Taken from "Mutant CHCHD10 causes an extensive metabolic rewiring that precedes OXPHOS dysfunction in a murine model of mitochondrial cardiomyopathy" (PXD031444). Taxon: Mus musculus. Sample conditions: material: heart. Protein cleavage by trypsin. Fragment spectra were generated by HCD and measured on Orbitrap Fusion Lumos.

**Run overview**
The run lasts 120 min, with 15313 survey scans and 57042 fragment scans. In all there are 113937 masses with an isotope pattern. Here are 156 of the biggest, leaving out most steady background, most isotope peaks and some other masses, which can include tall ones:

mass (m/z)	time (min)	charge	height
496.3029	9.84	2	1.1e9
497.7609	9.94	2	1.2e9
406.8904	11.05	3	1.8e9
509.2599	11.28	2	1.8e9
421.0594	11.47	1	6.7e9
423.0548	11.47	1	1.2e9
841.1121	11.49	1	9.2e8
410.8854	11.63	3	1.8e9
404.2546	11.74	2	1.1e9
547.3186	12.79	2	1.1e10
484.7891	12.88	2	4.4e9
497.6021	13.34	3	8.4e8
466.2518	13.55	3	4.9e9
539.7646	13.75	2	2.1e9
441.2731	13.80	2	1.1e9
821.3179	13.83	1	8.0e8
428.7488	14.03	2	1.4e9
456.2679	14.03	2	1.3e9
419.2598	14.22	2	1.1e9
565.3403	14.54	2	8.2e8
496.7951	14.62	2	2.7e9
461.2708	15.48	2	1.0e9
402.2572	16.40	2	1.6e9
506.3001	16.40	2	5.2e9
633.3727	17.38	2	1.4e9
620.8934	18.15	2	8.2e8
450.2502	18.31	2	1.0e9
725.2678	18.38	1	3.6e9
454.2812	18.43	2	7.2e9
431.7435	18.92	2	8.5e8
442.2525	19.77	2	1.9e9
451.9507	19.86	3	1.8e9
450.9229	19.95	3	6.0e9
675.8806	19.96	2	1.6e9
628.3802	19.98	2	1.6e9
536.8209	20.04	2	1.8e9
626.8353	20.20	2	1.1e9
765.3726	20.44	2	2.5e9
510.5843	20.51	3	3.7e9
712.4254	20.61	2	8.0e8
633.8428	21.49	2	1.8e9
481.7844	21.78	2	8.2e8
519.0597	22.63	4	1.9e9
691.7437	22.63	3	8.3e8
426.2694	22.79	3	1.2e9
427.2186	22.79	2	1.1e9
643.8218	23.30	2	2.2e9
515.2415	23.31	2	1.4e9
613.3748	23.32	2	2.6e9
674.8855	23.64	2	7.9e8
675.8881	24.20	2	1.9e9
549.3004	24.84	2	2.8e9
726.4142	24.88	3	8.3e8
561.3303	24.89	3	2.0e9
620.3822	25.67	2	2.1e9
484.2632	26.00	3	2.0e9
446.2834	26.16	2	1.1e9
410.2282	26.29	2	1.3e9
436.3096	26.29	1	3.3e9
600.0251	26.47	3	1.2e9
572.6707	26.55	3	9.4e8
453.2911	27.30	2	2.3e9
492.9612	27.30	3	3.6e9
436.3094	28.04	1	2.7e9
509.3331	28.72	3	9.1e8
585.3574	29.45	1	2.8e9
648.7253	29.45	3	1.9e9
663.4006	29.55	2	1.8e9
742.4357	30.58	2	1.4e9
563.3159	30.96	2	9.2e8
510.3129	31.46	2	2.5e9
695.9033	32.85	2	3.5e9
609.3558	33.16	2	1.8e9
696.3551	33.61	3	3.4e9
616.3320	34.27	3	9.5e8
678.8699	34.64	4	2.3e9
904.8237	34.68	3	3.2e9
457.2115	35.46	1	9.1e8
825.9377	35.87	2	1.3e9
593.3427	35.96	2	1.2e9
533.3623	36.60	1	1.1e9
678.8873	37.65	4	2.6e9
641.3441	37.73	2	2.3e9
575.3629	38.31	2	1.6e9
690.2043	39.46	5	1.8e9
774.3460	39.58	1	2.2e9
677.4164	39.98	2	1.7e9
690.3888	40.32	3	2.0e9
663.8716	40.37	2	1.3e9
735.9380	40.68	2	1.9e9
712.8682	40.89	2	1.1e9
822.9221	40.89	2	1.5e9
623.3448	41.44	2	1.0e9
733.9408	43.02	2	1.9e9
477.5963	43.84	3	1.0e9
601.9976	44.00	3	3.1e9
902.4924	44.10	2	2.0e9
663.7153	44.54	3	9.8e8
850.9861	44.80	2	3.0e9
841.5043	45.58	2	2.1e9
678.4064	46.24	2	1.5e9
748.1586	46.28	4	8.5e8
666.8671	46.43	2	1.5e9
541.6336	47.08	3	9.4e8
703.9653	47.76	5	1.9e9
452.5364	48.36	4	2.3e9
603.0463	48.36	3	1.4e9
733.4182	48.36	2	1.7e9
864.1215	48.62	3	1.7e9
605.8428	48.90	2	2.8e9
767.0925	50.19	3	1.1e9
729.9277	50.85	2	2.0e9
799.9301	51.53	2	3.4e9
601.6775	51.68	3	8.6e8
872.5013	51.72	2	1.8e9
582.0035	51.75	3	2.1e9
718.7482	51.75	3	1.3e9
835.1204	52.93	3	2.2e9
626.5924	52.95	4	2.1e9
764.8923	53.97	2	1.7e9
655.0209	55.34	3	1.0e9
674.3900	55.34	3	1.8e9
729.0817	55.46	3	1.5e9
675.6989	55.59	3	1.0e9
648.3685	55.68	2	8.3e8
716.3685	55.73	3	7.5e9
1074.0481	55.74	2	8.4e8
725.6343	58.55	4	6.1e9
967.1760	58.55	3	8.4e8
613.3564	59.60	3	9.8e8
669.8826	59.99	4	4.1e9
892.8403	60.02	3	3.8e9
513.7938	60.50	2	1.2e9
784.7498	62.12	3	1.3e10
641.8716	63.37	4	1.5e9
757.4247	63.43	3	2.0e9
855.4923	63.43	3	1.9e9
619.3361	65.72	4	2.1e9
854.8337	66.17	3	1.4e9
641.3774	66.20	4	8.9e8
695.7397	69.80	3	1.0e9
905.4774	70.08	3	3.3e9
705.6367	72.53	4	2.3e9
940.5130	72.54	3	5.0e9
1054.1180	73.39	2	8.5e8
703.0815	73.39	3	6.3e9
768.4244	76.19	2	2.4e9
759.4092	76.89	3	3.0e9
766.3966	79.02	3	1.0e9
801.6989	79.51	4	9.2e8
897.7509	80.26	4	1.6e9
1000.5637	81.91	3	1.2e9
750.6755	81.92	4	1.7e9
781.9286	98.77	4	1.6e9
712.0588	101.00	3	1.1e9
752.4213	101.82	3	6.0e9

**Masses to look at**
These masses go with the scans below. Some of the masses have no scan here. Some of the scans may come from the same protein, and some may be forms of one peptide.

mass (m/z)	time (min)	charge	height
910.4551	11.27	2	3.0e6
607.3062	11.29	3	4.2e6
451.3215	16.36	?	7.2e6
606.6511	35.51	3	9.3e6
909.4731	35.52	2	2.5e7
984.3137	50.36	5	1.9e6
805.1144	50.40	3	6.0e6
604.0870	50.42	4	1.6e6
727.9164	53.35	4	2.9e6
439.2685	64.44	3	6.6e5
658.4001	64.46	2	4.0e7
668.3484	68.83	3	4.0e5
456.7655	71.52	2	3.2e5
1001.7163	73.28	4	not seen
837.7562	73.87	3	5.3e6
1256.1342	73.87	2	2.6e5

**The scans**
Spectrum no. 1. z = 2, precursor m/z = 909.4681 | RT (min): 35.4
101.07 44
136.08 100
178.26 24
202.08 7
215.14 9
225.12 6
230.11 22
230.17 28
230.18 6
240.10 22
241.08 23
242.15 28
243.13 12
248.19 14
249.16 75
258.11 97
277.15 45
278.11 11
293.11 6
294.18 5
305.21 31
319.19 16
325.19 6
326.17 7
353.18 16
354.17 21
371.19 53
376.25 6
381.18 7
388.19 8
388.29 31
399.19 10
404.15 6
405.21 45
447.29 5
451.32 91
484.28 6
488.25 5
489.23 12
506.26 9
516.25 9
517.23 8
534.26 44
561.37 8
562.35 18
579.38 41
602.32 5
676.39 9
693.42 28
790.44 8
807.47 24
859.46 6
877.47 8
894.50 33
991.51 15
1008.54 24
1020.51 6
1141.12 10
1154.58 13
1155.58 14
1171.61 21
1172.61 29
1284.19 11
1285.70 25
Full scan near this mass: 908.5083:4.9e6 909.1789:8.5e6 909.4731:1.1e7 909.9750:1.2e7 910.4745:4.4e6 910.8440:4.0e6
What each peak is:
Q immonium: 101.07
Y immonium: 136.08
int(NS): 202.08
int(EI-28): 215.14
int(EI-18): 225.12
int(QE-28): 230.11
int(QE-18): 240.10
int(LQ): 242.15
int(EI): 243.13
a2: 249.16
int(QE): 258.11
b2: 277.15
int(YN): 278.11
cleaved tag: 305.21
int(LQE-18): 353.18
int(LQE): 371.19
b3-17: 388.19
b3: 405.21
y1: 451.32
int(LQEI): 484.28
a4: 506.26
b4-18: 516.25
b4-17: 517.23
b4: 534.26
y2-18: 561.37
y2-17: 562.35
y2: 579.38
y3-17: 676.39
y3: 693.42
y4-17: 790.44
y4: 807.47
y5-17: 877.47
y5: 894.50
y6-17: 991.51
y6: 1008.54
y7-17: 1154.58
y7-17 M+1: 1155.58
y7: 1171.61
y7 M+1: 1172.61
Proposed peptide: YLQEIYNSNNQK[TMTpro]
Confidence: 0.90

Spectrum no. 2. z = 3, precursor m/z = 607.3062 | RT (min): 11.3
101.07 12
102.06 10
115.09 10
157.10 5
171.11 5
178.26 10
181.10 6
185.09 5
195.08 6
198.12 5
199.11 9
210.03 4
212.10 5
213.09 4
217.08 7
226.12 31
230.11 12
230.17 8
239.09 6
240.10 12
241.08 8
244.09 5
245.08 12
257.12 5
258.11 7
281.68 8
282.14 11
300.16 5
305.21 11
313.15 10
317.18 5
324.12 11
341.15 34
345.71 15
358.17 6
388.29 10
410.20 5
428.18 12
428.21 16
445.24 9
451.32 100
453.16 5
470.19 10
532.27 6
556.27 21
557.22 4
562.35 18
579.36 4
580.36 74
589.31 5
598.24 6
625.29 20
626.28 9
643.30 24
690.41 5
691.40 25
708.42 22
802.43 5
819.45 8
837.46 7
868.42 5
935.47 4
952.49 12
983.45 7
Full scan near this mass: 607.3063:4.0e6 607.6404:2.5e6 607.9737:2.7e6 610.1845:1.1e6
What each peak is:
Q immonium: 101.07
E immonium: 102.06
int(SP-28): 157.10
a2: 171.11
b2-18: 181.10
int(SP): 185.09
int(PQ-28): 198.12
b2: 199.11
int(TQ-18): 212.10
int(DE-28): 217.08
int(PQ): 226.12
int(TQ): 230.11
int(EQ-18): 240.10
int(QD): 244.09
int(DE): 245.08
int(QQ): 257.12
int(EQ): 258.11
y2-18(2+): 281.68
b3-18: 282.14
b3: 300.16
cleaved tag: 305.21
int(QSP): 313.15
int(PQD): 341.15
y3-18(2+): 345.71
int(TQQ): 358.17
b4-18: 410.20
int(SPQD): 428.18
b4: 428.21
y1: 451.32
int(PQDE): 470.19
b5: 556.27
y2-18: 562.35
y2: 580.36
b6-18: 625.29
b6-17: 626.28
b6: 643.30
y3-18: 690.41
y3-17: 691.40
y3: 708.42
y4-18: 819.45
y4: 837.46
b8: 868.42
y5-17: 935.47
y5: 952.49
b9: 983.45
Proposed peptide: PTTQQSPQDEQEK[TMTpro]
Confidence: 0.99

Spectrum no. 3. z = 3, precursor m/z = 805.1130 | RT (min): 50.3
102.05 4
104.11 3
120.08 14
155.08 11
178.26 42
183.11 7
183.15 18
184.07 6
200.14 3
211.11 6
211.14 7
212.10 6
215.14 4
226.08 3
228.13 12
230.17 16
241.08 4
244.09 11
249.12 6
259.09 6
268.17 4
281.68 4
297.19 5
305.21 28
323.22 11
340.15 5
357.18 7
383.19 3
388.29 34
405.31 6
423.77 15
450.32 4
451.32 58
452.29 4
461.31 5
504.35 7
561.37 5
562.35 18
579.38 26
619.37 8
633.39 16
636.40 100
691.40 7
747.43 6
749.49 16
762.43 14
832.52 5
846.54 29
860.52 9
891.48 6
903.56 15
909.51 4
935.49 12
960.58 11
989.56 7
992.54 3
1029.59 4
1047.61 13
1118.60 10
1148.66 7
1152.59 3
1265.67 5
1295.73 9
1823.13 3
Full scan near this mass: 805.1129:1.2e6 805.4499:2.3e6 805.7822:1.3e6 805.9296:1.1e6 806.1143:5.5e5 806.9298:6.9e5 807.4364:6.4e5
What each peak is:
E immonium: 102.05
F immonium: 120.08
int(GP): 155.08
int(PL-28): 183.15
a2: 200.14
b2-17: 211.11
int(PL): 211.14
int(GGP): 212.10
int(NE-18): 226.08
b2: 228.13
int(EE-18): 241.08
int(NE): 244.09
int(FT): 249.12
int(EE): 259.09
int(GPL): 268.17
y2-17(2+): 281.68
cleaved tag: 305.21
b3-17: 340.15
b3: 357.18
y5(2+): 423.77
y1: 451.32
y6(2+): 452.29
int(AK[TMTpro]): 504.35
y2-18: 561.37
y2-17: 562.35
y2: 579.38
y3-17: 619.37
int(EAK[TMTpro]): 633.39
y3: 636.40
int(K[TMTpro]EE): 691.40
int(NEAK[TMTpro]): 747.43
y4: 749.49
int(EAK[TMTpro]E): 762.43
a5: 832.52
y5: 846.54
b5: 860.52
y6: 903.56
y7: 960.58
b6: 989.56
y8-18: 1029.59
y8: 1047.61
b7: 1118.60
y9: 1148.66
b8: 1265.67
y10: 1295.73
Proposed peptide: LNEAK[TMTpro]EEFTSGGPLGQK[TMTpro]
Confidence: 0.99

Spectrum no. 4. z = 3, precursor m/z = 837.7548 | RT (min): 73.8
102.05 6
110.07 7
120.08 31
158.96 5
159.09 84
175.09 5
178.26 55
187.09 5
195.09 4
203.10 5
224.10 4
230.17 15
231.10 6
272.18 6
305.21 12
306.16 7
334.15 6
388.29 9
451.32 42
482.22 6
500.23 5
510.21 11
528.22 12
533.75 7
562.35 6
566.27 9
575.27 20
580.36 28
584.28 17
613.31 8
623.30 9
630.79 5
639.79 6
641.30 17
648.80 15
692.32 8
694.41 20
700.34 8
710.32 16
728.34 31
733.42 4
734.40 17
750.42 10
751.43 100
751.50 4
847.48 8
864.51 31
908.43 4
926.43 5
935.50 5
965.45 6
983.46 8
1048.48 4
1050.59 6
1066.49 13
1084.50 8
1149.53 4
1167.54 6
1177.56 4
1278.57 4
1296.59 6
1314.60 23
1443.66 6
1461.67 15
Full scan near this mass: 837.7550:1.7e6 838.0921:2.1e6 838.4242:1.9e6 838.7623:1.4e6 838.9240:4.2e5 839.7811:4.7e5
What each peak is:
a1: 102.05
H immonium: 110.07
F immonium: 120.08
W immonium: 159.09
int(GH): 195.09
int(TT): 203.10
int(TE): 231.10
cleaved tag: 305.21
int(FW-28): 306.16
int(FW): 334.15
y1: 451.32
a5: 500.23
b5-18: 510.21
b5: 528.22
b11-18(2+): 533.75
y2-18: 562.35
y2: 580.36
b12-18(2+): 584.28
a6: 613.31
b6-18: 623.30
b6: 641.30
b13-18(2+): 648.80
y3: 694.41
a7: 700.34
b7-18: 710.32
b7: 728.34
y4-18: 733.42
y4-17: 734.40
y4: 751.43
y5-17: 847.48
y5: 864.51
b9-18: 908.43
b9: 926.43
b10-18: 965.45
b10: 983.46
y6: 1050.59
b11-18: 1066.49
b11: 1084.50
b12-18: 1167.54
b13-18: 1296.59
b13: 1314.60
b14-18: 1443.66
b14: 1461.67
Proposed peptide: EGFGHLSPTGTTEFWLGNEK[TMTpro]
Confidence: 0.99

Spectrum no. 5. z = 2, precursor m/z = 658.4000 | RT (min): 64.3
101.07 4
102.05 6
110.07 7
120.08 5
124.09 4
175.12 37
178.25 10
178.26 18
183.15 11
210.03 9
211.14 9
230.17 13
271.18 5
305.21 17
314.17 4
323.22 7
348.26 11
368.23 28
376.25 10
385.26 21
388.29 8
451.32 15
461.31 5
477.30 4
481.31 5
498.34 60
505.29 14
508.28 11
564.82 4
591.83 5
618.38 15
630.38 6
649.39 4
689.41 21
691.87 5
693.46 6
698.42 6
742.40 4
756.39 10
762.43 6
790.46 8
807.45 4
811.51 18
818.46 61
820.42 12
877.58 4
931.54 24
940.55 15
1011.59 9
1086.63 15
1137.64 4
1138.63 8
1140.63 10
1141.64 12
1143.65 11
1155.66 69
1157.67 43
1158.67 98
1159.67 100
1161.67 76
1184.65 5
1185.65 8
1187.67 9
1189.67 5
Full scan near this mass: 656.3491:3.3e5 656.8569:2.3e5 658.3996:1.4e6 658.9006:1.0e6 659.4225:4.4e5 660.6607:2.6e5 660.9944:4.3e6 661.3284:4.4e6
What each peak is:
E immonium: 102.05
y1: 175.12
y2-17: 271.18
cleaved tag: 305.21
int(ELA): 314.17
a1: 348.26
y3-17: 368.23
b1: 376.25
y3: 385.26
a2: 477.30
y4-17: 481.31
y4: 498.34
b2: 505.29
b3: 618.38
precursor-18(2+): 649.39
b4: 689.41
y6: 698.42
a5: 790.46
y7: 811.51
b5: 818.46
b6: 931.54
y8: 940.55
Proposed peptide: [TMTpro]-AELAELPLR
Confidence: 0.99

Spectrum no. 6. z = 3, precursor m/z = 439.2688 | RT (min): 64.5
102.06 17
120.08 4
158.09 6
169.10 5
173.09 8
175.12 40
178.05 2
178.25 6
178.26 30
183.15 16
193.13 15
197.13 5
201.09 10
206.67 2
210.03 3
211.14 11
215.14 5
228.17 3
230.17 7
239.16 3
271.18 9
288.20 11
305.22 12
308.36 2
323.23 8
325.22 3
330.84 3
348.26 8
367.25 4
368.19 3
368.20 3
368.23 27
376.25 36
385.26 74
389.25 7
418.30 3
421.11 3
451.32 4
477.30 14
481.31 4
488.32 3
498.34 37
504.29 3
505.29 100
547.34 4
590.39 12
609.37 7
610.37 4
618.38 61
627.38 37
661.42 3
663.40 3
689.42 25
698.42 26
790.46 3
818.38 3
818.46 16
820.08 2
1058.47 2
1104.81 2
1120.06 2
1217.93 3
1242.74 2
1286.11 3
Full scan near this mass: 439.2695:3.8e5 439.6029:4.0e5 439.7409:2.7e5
The same neutral mass as scan 5, in a different charge state and at about the same time. Shared peaks include scan 5's b2, b3, b4, b5, y1, y3, y4 and y6.
What each peak is:
E immonium: 102.06
y1-17: 158.09
int(AE-28): 173.09
y1: 175.12
int(LP-28): 183.15
y3(2+): 193.13
int(AE): 201.09
int(LP): 211.14
y2-17: 271.18
y2: 288.20
cleaved tag: 305.22
a1: 348.26
y3-18: 367.25
y3-17: 368.23
b1: 376.25
y3: 385.26
a2: 477.30
y4-17: 481.31
y4: 498.34
b2: 505.29
a3: 590.39
y5-18: 609.37
b3: 618.38
y5: 627.38
a4: 661.42
b4: 689.42
y6: 698.42
a5: 790.46
b5: 818.46
Proposed peptide: [TMTpro]-AELAELPLR
Confidence: 0.99

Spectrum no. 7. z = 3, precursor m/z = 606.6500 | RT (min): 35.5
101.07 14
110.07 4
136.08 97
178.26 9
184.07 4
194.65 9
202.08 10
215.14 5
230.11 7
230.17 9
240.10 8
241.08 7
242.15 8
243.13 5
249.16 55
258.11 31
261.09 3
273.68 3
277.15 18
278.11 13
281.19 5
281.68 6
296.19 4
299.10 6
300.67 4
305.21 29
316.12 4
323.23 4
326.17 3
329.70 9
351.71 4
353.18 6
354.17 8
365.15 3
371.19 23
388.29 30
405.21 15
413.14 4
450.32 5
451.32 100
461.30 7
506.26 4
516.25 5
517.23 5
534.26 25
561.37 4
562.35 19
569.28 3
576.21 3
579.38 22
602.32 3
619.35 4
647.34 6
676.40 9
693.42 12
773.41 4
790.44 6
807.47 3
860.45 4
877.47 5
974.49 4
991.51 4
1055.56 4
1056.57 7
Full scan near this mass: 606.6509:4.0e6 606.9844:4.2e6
The same neutral mass as scan 1, in a different charge state and at about the same time. The peaks in common include scan 1's b2, b3, b4, y1, y2, y3 and y4.
What each peak is:
Q immonium: 101.07
Y immonium: 136.08
int(NS-18): 184.07
int(NS): 202.08
int(EI-28): 215.14
int(QE-28): 230.11
int(QE-18): 240.10
int(LQ): 242.15
int(EI): 243.13
a2: 249.16
int(QE): 258.11
b2: 277.15
int(YN): 278.11
y2-17(2+): 281.68
cleaved tag: 305.21
int(NSN): 316.12
int(LQE-18): 353.18
int(YNS): 365.15
int(LQE): 371.19
b3: 405.21
y1: 451.32
a4: 506.26
b4-18: 516.25
b4-17: 517.23
b4: 534.26
y2-18: 561.37
y2-17: 562.35
y2: 579.38
a5: 619.35
b5: 647.34
y3-17: 676.40
y3: 693.42
y4-17: 790.44
y4: 807.47
y5-17: 877.47
y6-17: 991.51
Proposed peptide: YLQEIYNSNNQK[TMTpro]
Confidence: 0.99

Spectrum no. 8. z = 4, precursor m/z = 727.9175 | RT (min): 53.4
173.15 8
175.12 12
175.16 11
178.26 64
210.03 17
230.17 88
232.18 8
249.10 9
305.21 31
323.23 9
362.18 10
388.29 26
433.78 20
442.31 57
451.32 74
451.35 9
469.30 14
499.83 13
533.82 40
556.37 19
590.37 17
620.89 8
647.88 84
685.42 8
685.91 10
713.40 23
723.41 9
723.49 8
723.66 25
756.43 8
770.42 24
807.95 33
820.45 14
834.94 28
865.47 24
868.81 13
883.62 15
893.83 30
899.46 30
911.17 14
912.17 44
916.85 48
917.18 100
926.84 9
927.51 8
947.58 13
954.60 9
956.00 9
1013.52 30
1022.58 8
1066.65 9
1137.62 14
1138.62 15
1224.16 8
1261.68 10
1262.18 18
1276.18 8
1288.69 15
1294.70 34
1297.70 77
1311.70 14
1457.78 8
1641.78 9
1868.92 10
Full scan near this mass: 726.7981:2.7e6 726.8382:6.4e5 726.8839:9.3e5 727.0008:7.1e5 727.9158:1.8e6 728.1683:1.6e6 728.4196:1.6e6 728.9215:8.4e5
What each peak is:
cleaved tag: 305.21
b2(2+): 433.78
y2(2+): 442.31
y1: 451.32
b3(2+): 469.30
y3(2+): 499.83
b4(2+): 533.82
y4(2+): 556.37
b5(2+): 590.37
y5(2+): 620.89
b6(2+): 647.88
y6(2+): 685.42
y6(2+) M+1: 685.91
b7(2+): 713.40
precursor-18(4+): 723.41
precursor-17(4+): 723.66
b8(2+): 770.42
y8(2+): 807.95
b9(2+): 834.94
y9(2+): 865.47
y2: 883.62
b10(2+): 899.46
b11(2+): 956.00
b12(2+): 1013.52
b4: 1066.65
Proposed peptide: [TMTpro]-K[TMTpro]EAELDMNEELDK[TMTpro]K[TMTpro]
Confidence: 0.99

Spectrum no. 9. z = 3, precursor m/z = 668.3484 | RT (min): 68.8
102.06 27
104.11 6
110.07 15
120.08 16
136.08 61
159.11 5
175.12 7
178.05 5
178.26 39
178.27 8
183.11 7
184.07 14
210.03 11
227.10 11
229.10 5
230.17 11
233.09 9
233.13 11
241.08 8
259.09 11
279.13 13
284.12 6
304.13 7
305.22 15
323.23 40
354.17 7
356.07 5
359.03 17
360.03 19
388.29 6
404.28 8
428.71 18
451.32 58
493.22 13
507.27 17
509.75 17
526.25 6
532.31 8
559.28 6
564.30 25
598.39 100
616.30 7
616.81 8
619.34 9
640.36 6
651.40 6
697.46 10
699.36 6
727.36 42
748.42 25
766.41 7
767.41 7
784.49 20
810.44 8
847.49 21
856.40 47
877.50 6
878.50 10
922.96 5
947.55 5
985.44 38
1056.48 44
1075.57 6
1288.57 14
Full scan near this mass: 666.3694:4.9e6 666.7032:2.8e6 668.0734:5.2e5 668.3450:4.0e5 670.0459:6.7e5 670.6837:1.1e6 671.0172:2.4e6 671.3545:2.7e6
What each peak is:
E immonium: 102.06
F immonium: 120.08
Y immonium: 136.08
int(EE-18): 241.08
int(EE): 259.09
cleaved tag: 305.22
y1: 451.32
b2: 507.27
b3: 564.30
y2: 598.39
y3: 697.46
a4: 699.36
b4: 727.36
y4: 784.49
b5: 856.40
y5: 947.55
b6: 985.44
b7: 1056.48
b9-18: 1288.57
Proposed peptide: [TMTpro]-SN[Deamidated]GYEEAYSVFK[TMTpro]
Confidence: 0.98

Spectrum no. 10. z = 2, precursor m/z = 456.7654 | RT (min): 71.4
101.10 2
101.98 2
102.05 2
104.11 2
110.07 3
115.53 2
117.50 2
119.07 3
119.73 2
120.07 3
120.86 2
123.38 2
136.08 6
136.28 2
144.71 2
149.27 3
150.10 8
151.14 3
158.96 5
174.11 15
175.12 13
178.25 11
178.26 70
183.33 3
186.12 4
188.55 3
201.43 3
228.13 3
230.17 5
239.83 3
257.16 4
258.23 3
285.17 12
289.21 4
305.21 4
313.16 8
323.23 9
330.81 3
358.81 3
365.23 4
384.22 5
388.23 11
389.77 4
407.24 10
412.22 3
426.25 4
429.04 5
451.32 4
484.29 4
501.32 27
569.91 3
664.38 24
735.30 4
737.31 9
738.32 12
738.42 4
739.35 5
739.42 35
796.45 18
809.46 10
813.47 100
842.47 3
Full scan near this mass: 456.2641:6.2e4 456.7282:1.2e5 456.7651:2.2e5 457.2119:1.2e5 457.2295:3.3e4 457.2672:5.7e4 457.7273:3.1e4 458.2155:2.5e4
What each peak is: no ion series assigned
Proposed peptide: no reliable match

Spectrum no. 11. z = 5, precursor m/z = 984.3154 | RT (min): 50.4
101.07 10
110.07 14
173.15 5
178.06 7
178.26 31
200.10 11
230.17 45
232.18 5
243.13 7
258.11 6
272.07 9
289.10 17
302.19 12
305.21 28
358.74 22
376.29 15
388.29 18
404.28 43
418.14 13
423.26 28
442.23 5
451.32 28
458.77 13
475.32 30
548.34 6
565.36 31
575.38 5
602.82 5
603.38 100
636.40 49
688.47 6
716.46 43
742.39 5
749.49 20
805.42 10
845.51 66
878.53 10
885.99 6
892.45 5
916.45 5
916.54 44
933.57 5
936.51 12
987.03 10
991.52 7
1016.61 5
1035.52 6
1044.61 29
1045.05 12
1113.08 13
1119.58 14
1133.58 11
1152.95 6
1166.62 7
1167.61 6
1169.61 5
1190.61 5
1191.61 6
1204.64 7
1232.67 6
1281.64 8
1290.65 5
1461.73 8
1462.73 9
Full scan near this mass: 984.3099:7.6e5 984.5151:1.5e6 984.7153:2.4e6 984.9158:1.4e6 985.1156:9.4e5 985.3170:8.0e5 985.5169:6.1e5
What each peak is:
Q immonium: 101.07
H immonium: 110.07
int(AQ): 200.10
int(LE): 243.13
int(QE): 258.11
int(QC[Carbamidomethyl]): 289.10
cleaved tag: 305.21
a1: 376.29
b1: 404.28
int(C[Carbamidomethyl]QE): 418.14
int(AQLE): 442.23
y1: 451.32
b2: 475.32
y2-17: 548.34
y2: 565.36
a3: 575.38
b3: 603.38
y3: 636.40
a4: 688.47
b4: 716.46
y14(3+): 742.39
y4: 749.49
int(PC[Carbamidomethyl]K[TMTpro]D): 805.42
b5: 845.51
y5: 878.53
y10(2+): 885.99
int(PC[Carbamidomethyl]K[TMTpro]DS): 892.45
b6: 916.54
y11(2+): 936.51
y12(2+): 987.03
int(PC[Carbamidomethyl]K[TMTpro]DSV): 991.52
a7: 1016.61
b7: 1044.61
y14(2+): 1113.08
b14(2+): 1133.58
y22(3+): 1152.95
y7: 1166.62
y15(2+): 1169.61
b8: 1204.64
y8: 1281.64
b17(2+): 1290.65
b10: 1461.73
b10 M+1: 1462.73
Proposed peptide: [TMTpro]-VAQLEAQC[Carbamidomethyl]QEPC[Carbamidomethyl]K[TMTpro]DSVQIHDTTGK[TMTpro]DC[Carbamidomethyl]QEIANK[TMTpro]
Confidence: 0.99

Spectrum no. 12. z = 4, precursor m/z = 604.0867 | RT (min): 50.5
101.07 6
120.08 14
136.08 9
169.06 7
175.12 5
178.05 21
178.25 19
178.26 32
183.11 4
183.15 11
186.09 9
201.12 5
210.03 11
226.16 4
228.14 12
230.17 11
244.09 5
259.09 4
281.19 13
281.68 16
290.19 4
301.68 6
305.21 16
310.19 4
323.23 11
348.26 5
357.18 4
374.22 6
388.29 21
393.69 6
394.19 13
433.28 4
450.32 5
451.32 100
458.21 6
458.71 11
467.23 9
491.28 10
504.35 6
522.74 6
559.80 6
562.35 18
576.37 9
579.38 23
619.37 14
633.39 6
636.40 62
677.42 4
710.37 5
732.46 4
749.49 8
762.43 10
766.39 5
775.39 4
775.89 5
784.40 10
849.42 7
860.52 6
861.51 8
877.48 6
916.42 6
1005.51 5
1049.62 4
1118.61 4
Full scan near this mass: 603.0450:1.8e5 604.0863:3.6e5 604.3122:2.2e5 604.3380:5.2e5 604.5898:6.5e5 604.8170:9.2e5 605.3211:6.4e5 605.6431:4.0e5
Same neutral mass as scan 3, at another charge and at about the same time. Recurring here: that scan's b2, b3, b5, b7, y1, y2, y3 and y4.
What each peak is:
Q immonium: 101.07
F immonium: 120.08
int(GQ): 186.09
y1(2+): 226.16
b2: 228.14
int(NE): 244.09
int(EE): 259.09
y2-17(2+): 281.68
y2(2+): 290.19
cleaved tag: 305.21
y3-17(2+): 310.19
b3: 357.18
y1: 451.32
int(AK[TMTpro]): 504.35
b7(2+): 559.80
y2-17: 562.35
y2: 579.38
y3-17: 619.37
int(EAK[TMTpro]): 633.39
y3: 636.40
y4-17: 732.46
y4: 749.49
int(EAK[TMTpro]E): 762.43
b12-18(2+): 775.39
b12-17(2+): 775.89
b12(2+): 784.40
b5: 860.52
b7: 1118.61
Proposed peptide: LNEAK[TMTpro]EEFTSGGPLGQK[TMTpro]
Confidence: 0.99

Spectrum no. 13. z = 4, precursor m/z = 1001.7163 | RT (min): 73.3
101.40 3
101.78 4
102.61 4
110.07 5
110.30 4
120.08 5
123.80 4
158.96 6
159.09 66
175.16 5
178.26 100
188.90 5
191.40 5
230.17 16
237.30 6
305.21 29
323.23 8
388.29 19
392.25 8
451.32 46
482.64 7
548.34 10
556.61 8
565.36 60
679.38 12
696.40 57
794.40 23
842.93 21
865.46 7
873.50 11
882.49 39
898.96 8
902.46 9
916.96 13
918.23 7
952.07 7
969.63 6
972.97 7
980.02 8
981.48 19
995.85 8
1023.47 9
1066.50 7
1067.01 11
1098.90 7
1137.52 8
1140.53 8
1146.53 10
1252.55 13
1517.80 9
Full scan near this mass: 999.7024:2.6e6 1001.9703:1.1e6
What each peak is:
F immonium: 120.08
W immonium: 159.09
cleaved tag: 305.21
b1: 392.25
y1: 451.32
y2-17: 548.34
y2: 565.36
b3: 679.38
y3: 696.40
b4: 794.40
b9(2+): 842.93
y4-17: 865.46
y4: 882.49
b6: 1023.47
b7: 1137.52
b14(2+): 1146.53
b8: 1252.55
Proposed peptide: [TMTpro]-STWDNDNDK[TMTpro]FEGNC[Carbamidomethyl]AEQDGSGWWMNK[TMTpro]
Confidence: 0.99

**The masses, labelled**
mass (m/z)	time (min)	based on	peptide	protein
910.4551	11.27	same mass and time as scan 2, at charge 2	PTTQQSPQDEQEK[TMTpro]	Vps35
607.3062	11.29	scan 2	PTTQQSPQDEQEK[TMTpro]	Vps35
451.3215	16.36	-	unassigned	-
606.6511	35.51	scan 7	YLQEIYNSNNQK[TMTpro]	Fgg
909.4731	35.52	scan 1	YLQEIYNSNNQK[TMTpro]	Fgg
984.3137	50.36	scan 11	[TMTpro]-VAQLEAQC[Carbamidomethyl]QEPC[Carbamidomethyl]K[TMTpro]DSVQIHDTTGK[TMTpro]DC[Carbamidomethyl]QEIANK[TMTpro]	Fgg
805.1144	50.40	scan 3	LNEAK[TMTpro]EEFTSGGPLGQK[TMTpro]	Pafah1b1
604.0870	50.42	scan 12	LNEAK[TMTpro]EEFTSGGPLGQK[TMTpro]	Pafah1b1
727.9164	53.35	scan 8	[TMTpro]-K[TMTpro]EAELDMNEELDK[TMTpro]K[TMTpro]	Pafah1b1
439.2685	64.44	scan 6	[TMTpro]-AELAELPLR	Vps35
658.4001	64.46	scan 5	[TMTpro]-AELAELPLR	Vps35
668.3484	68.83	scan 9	[TMTpro]-SN[Deamidated]GYEEAYSVFK[TMTpro]	Pafah1b1
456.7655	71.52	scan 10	unassigned	-
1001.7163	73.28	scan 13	[TMTpro]-STWDNDNDK[TMTpro]FEGNC[Carbamidomethyl]AEQDGSGWWMNK[TMTpro]	Fgg
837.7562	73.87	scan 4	EGFGHLSPTGTTEFWLGNEK[TMTpro]	Fgg
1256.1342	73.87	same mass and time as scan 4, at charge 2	EGFGHLSPTGTTEFWLGNEK[TMTpro]	Fgg

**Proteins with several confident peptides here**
- Scans 1, 4, 7, 11 and 13: 4 peptides of Fibrinogen gamma chain (Fgg, Q8VCM7). These scans cover residues 134-145, 153-184, 238-257 and 338-363 of its 436 residues.
- Scans 2, 5 and 6: 2 peptides of Vacuolar protein sorting-associated protein 35 (Vps35, Q9EQH3). These scans cover residues 2-14 and 574-582 of its 796 residues.
- Scans 3, 8, 9 and 12: 3 peptides of Platelet-activating factor acetylhydrolase IB subunit beta (Pafah1b1, P63005). These scans cover residues 21-46 and 72-88 of its 410 residues.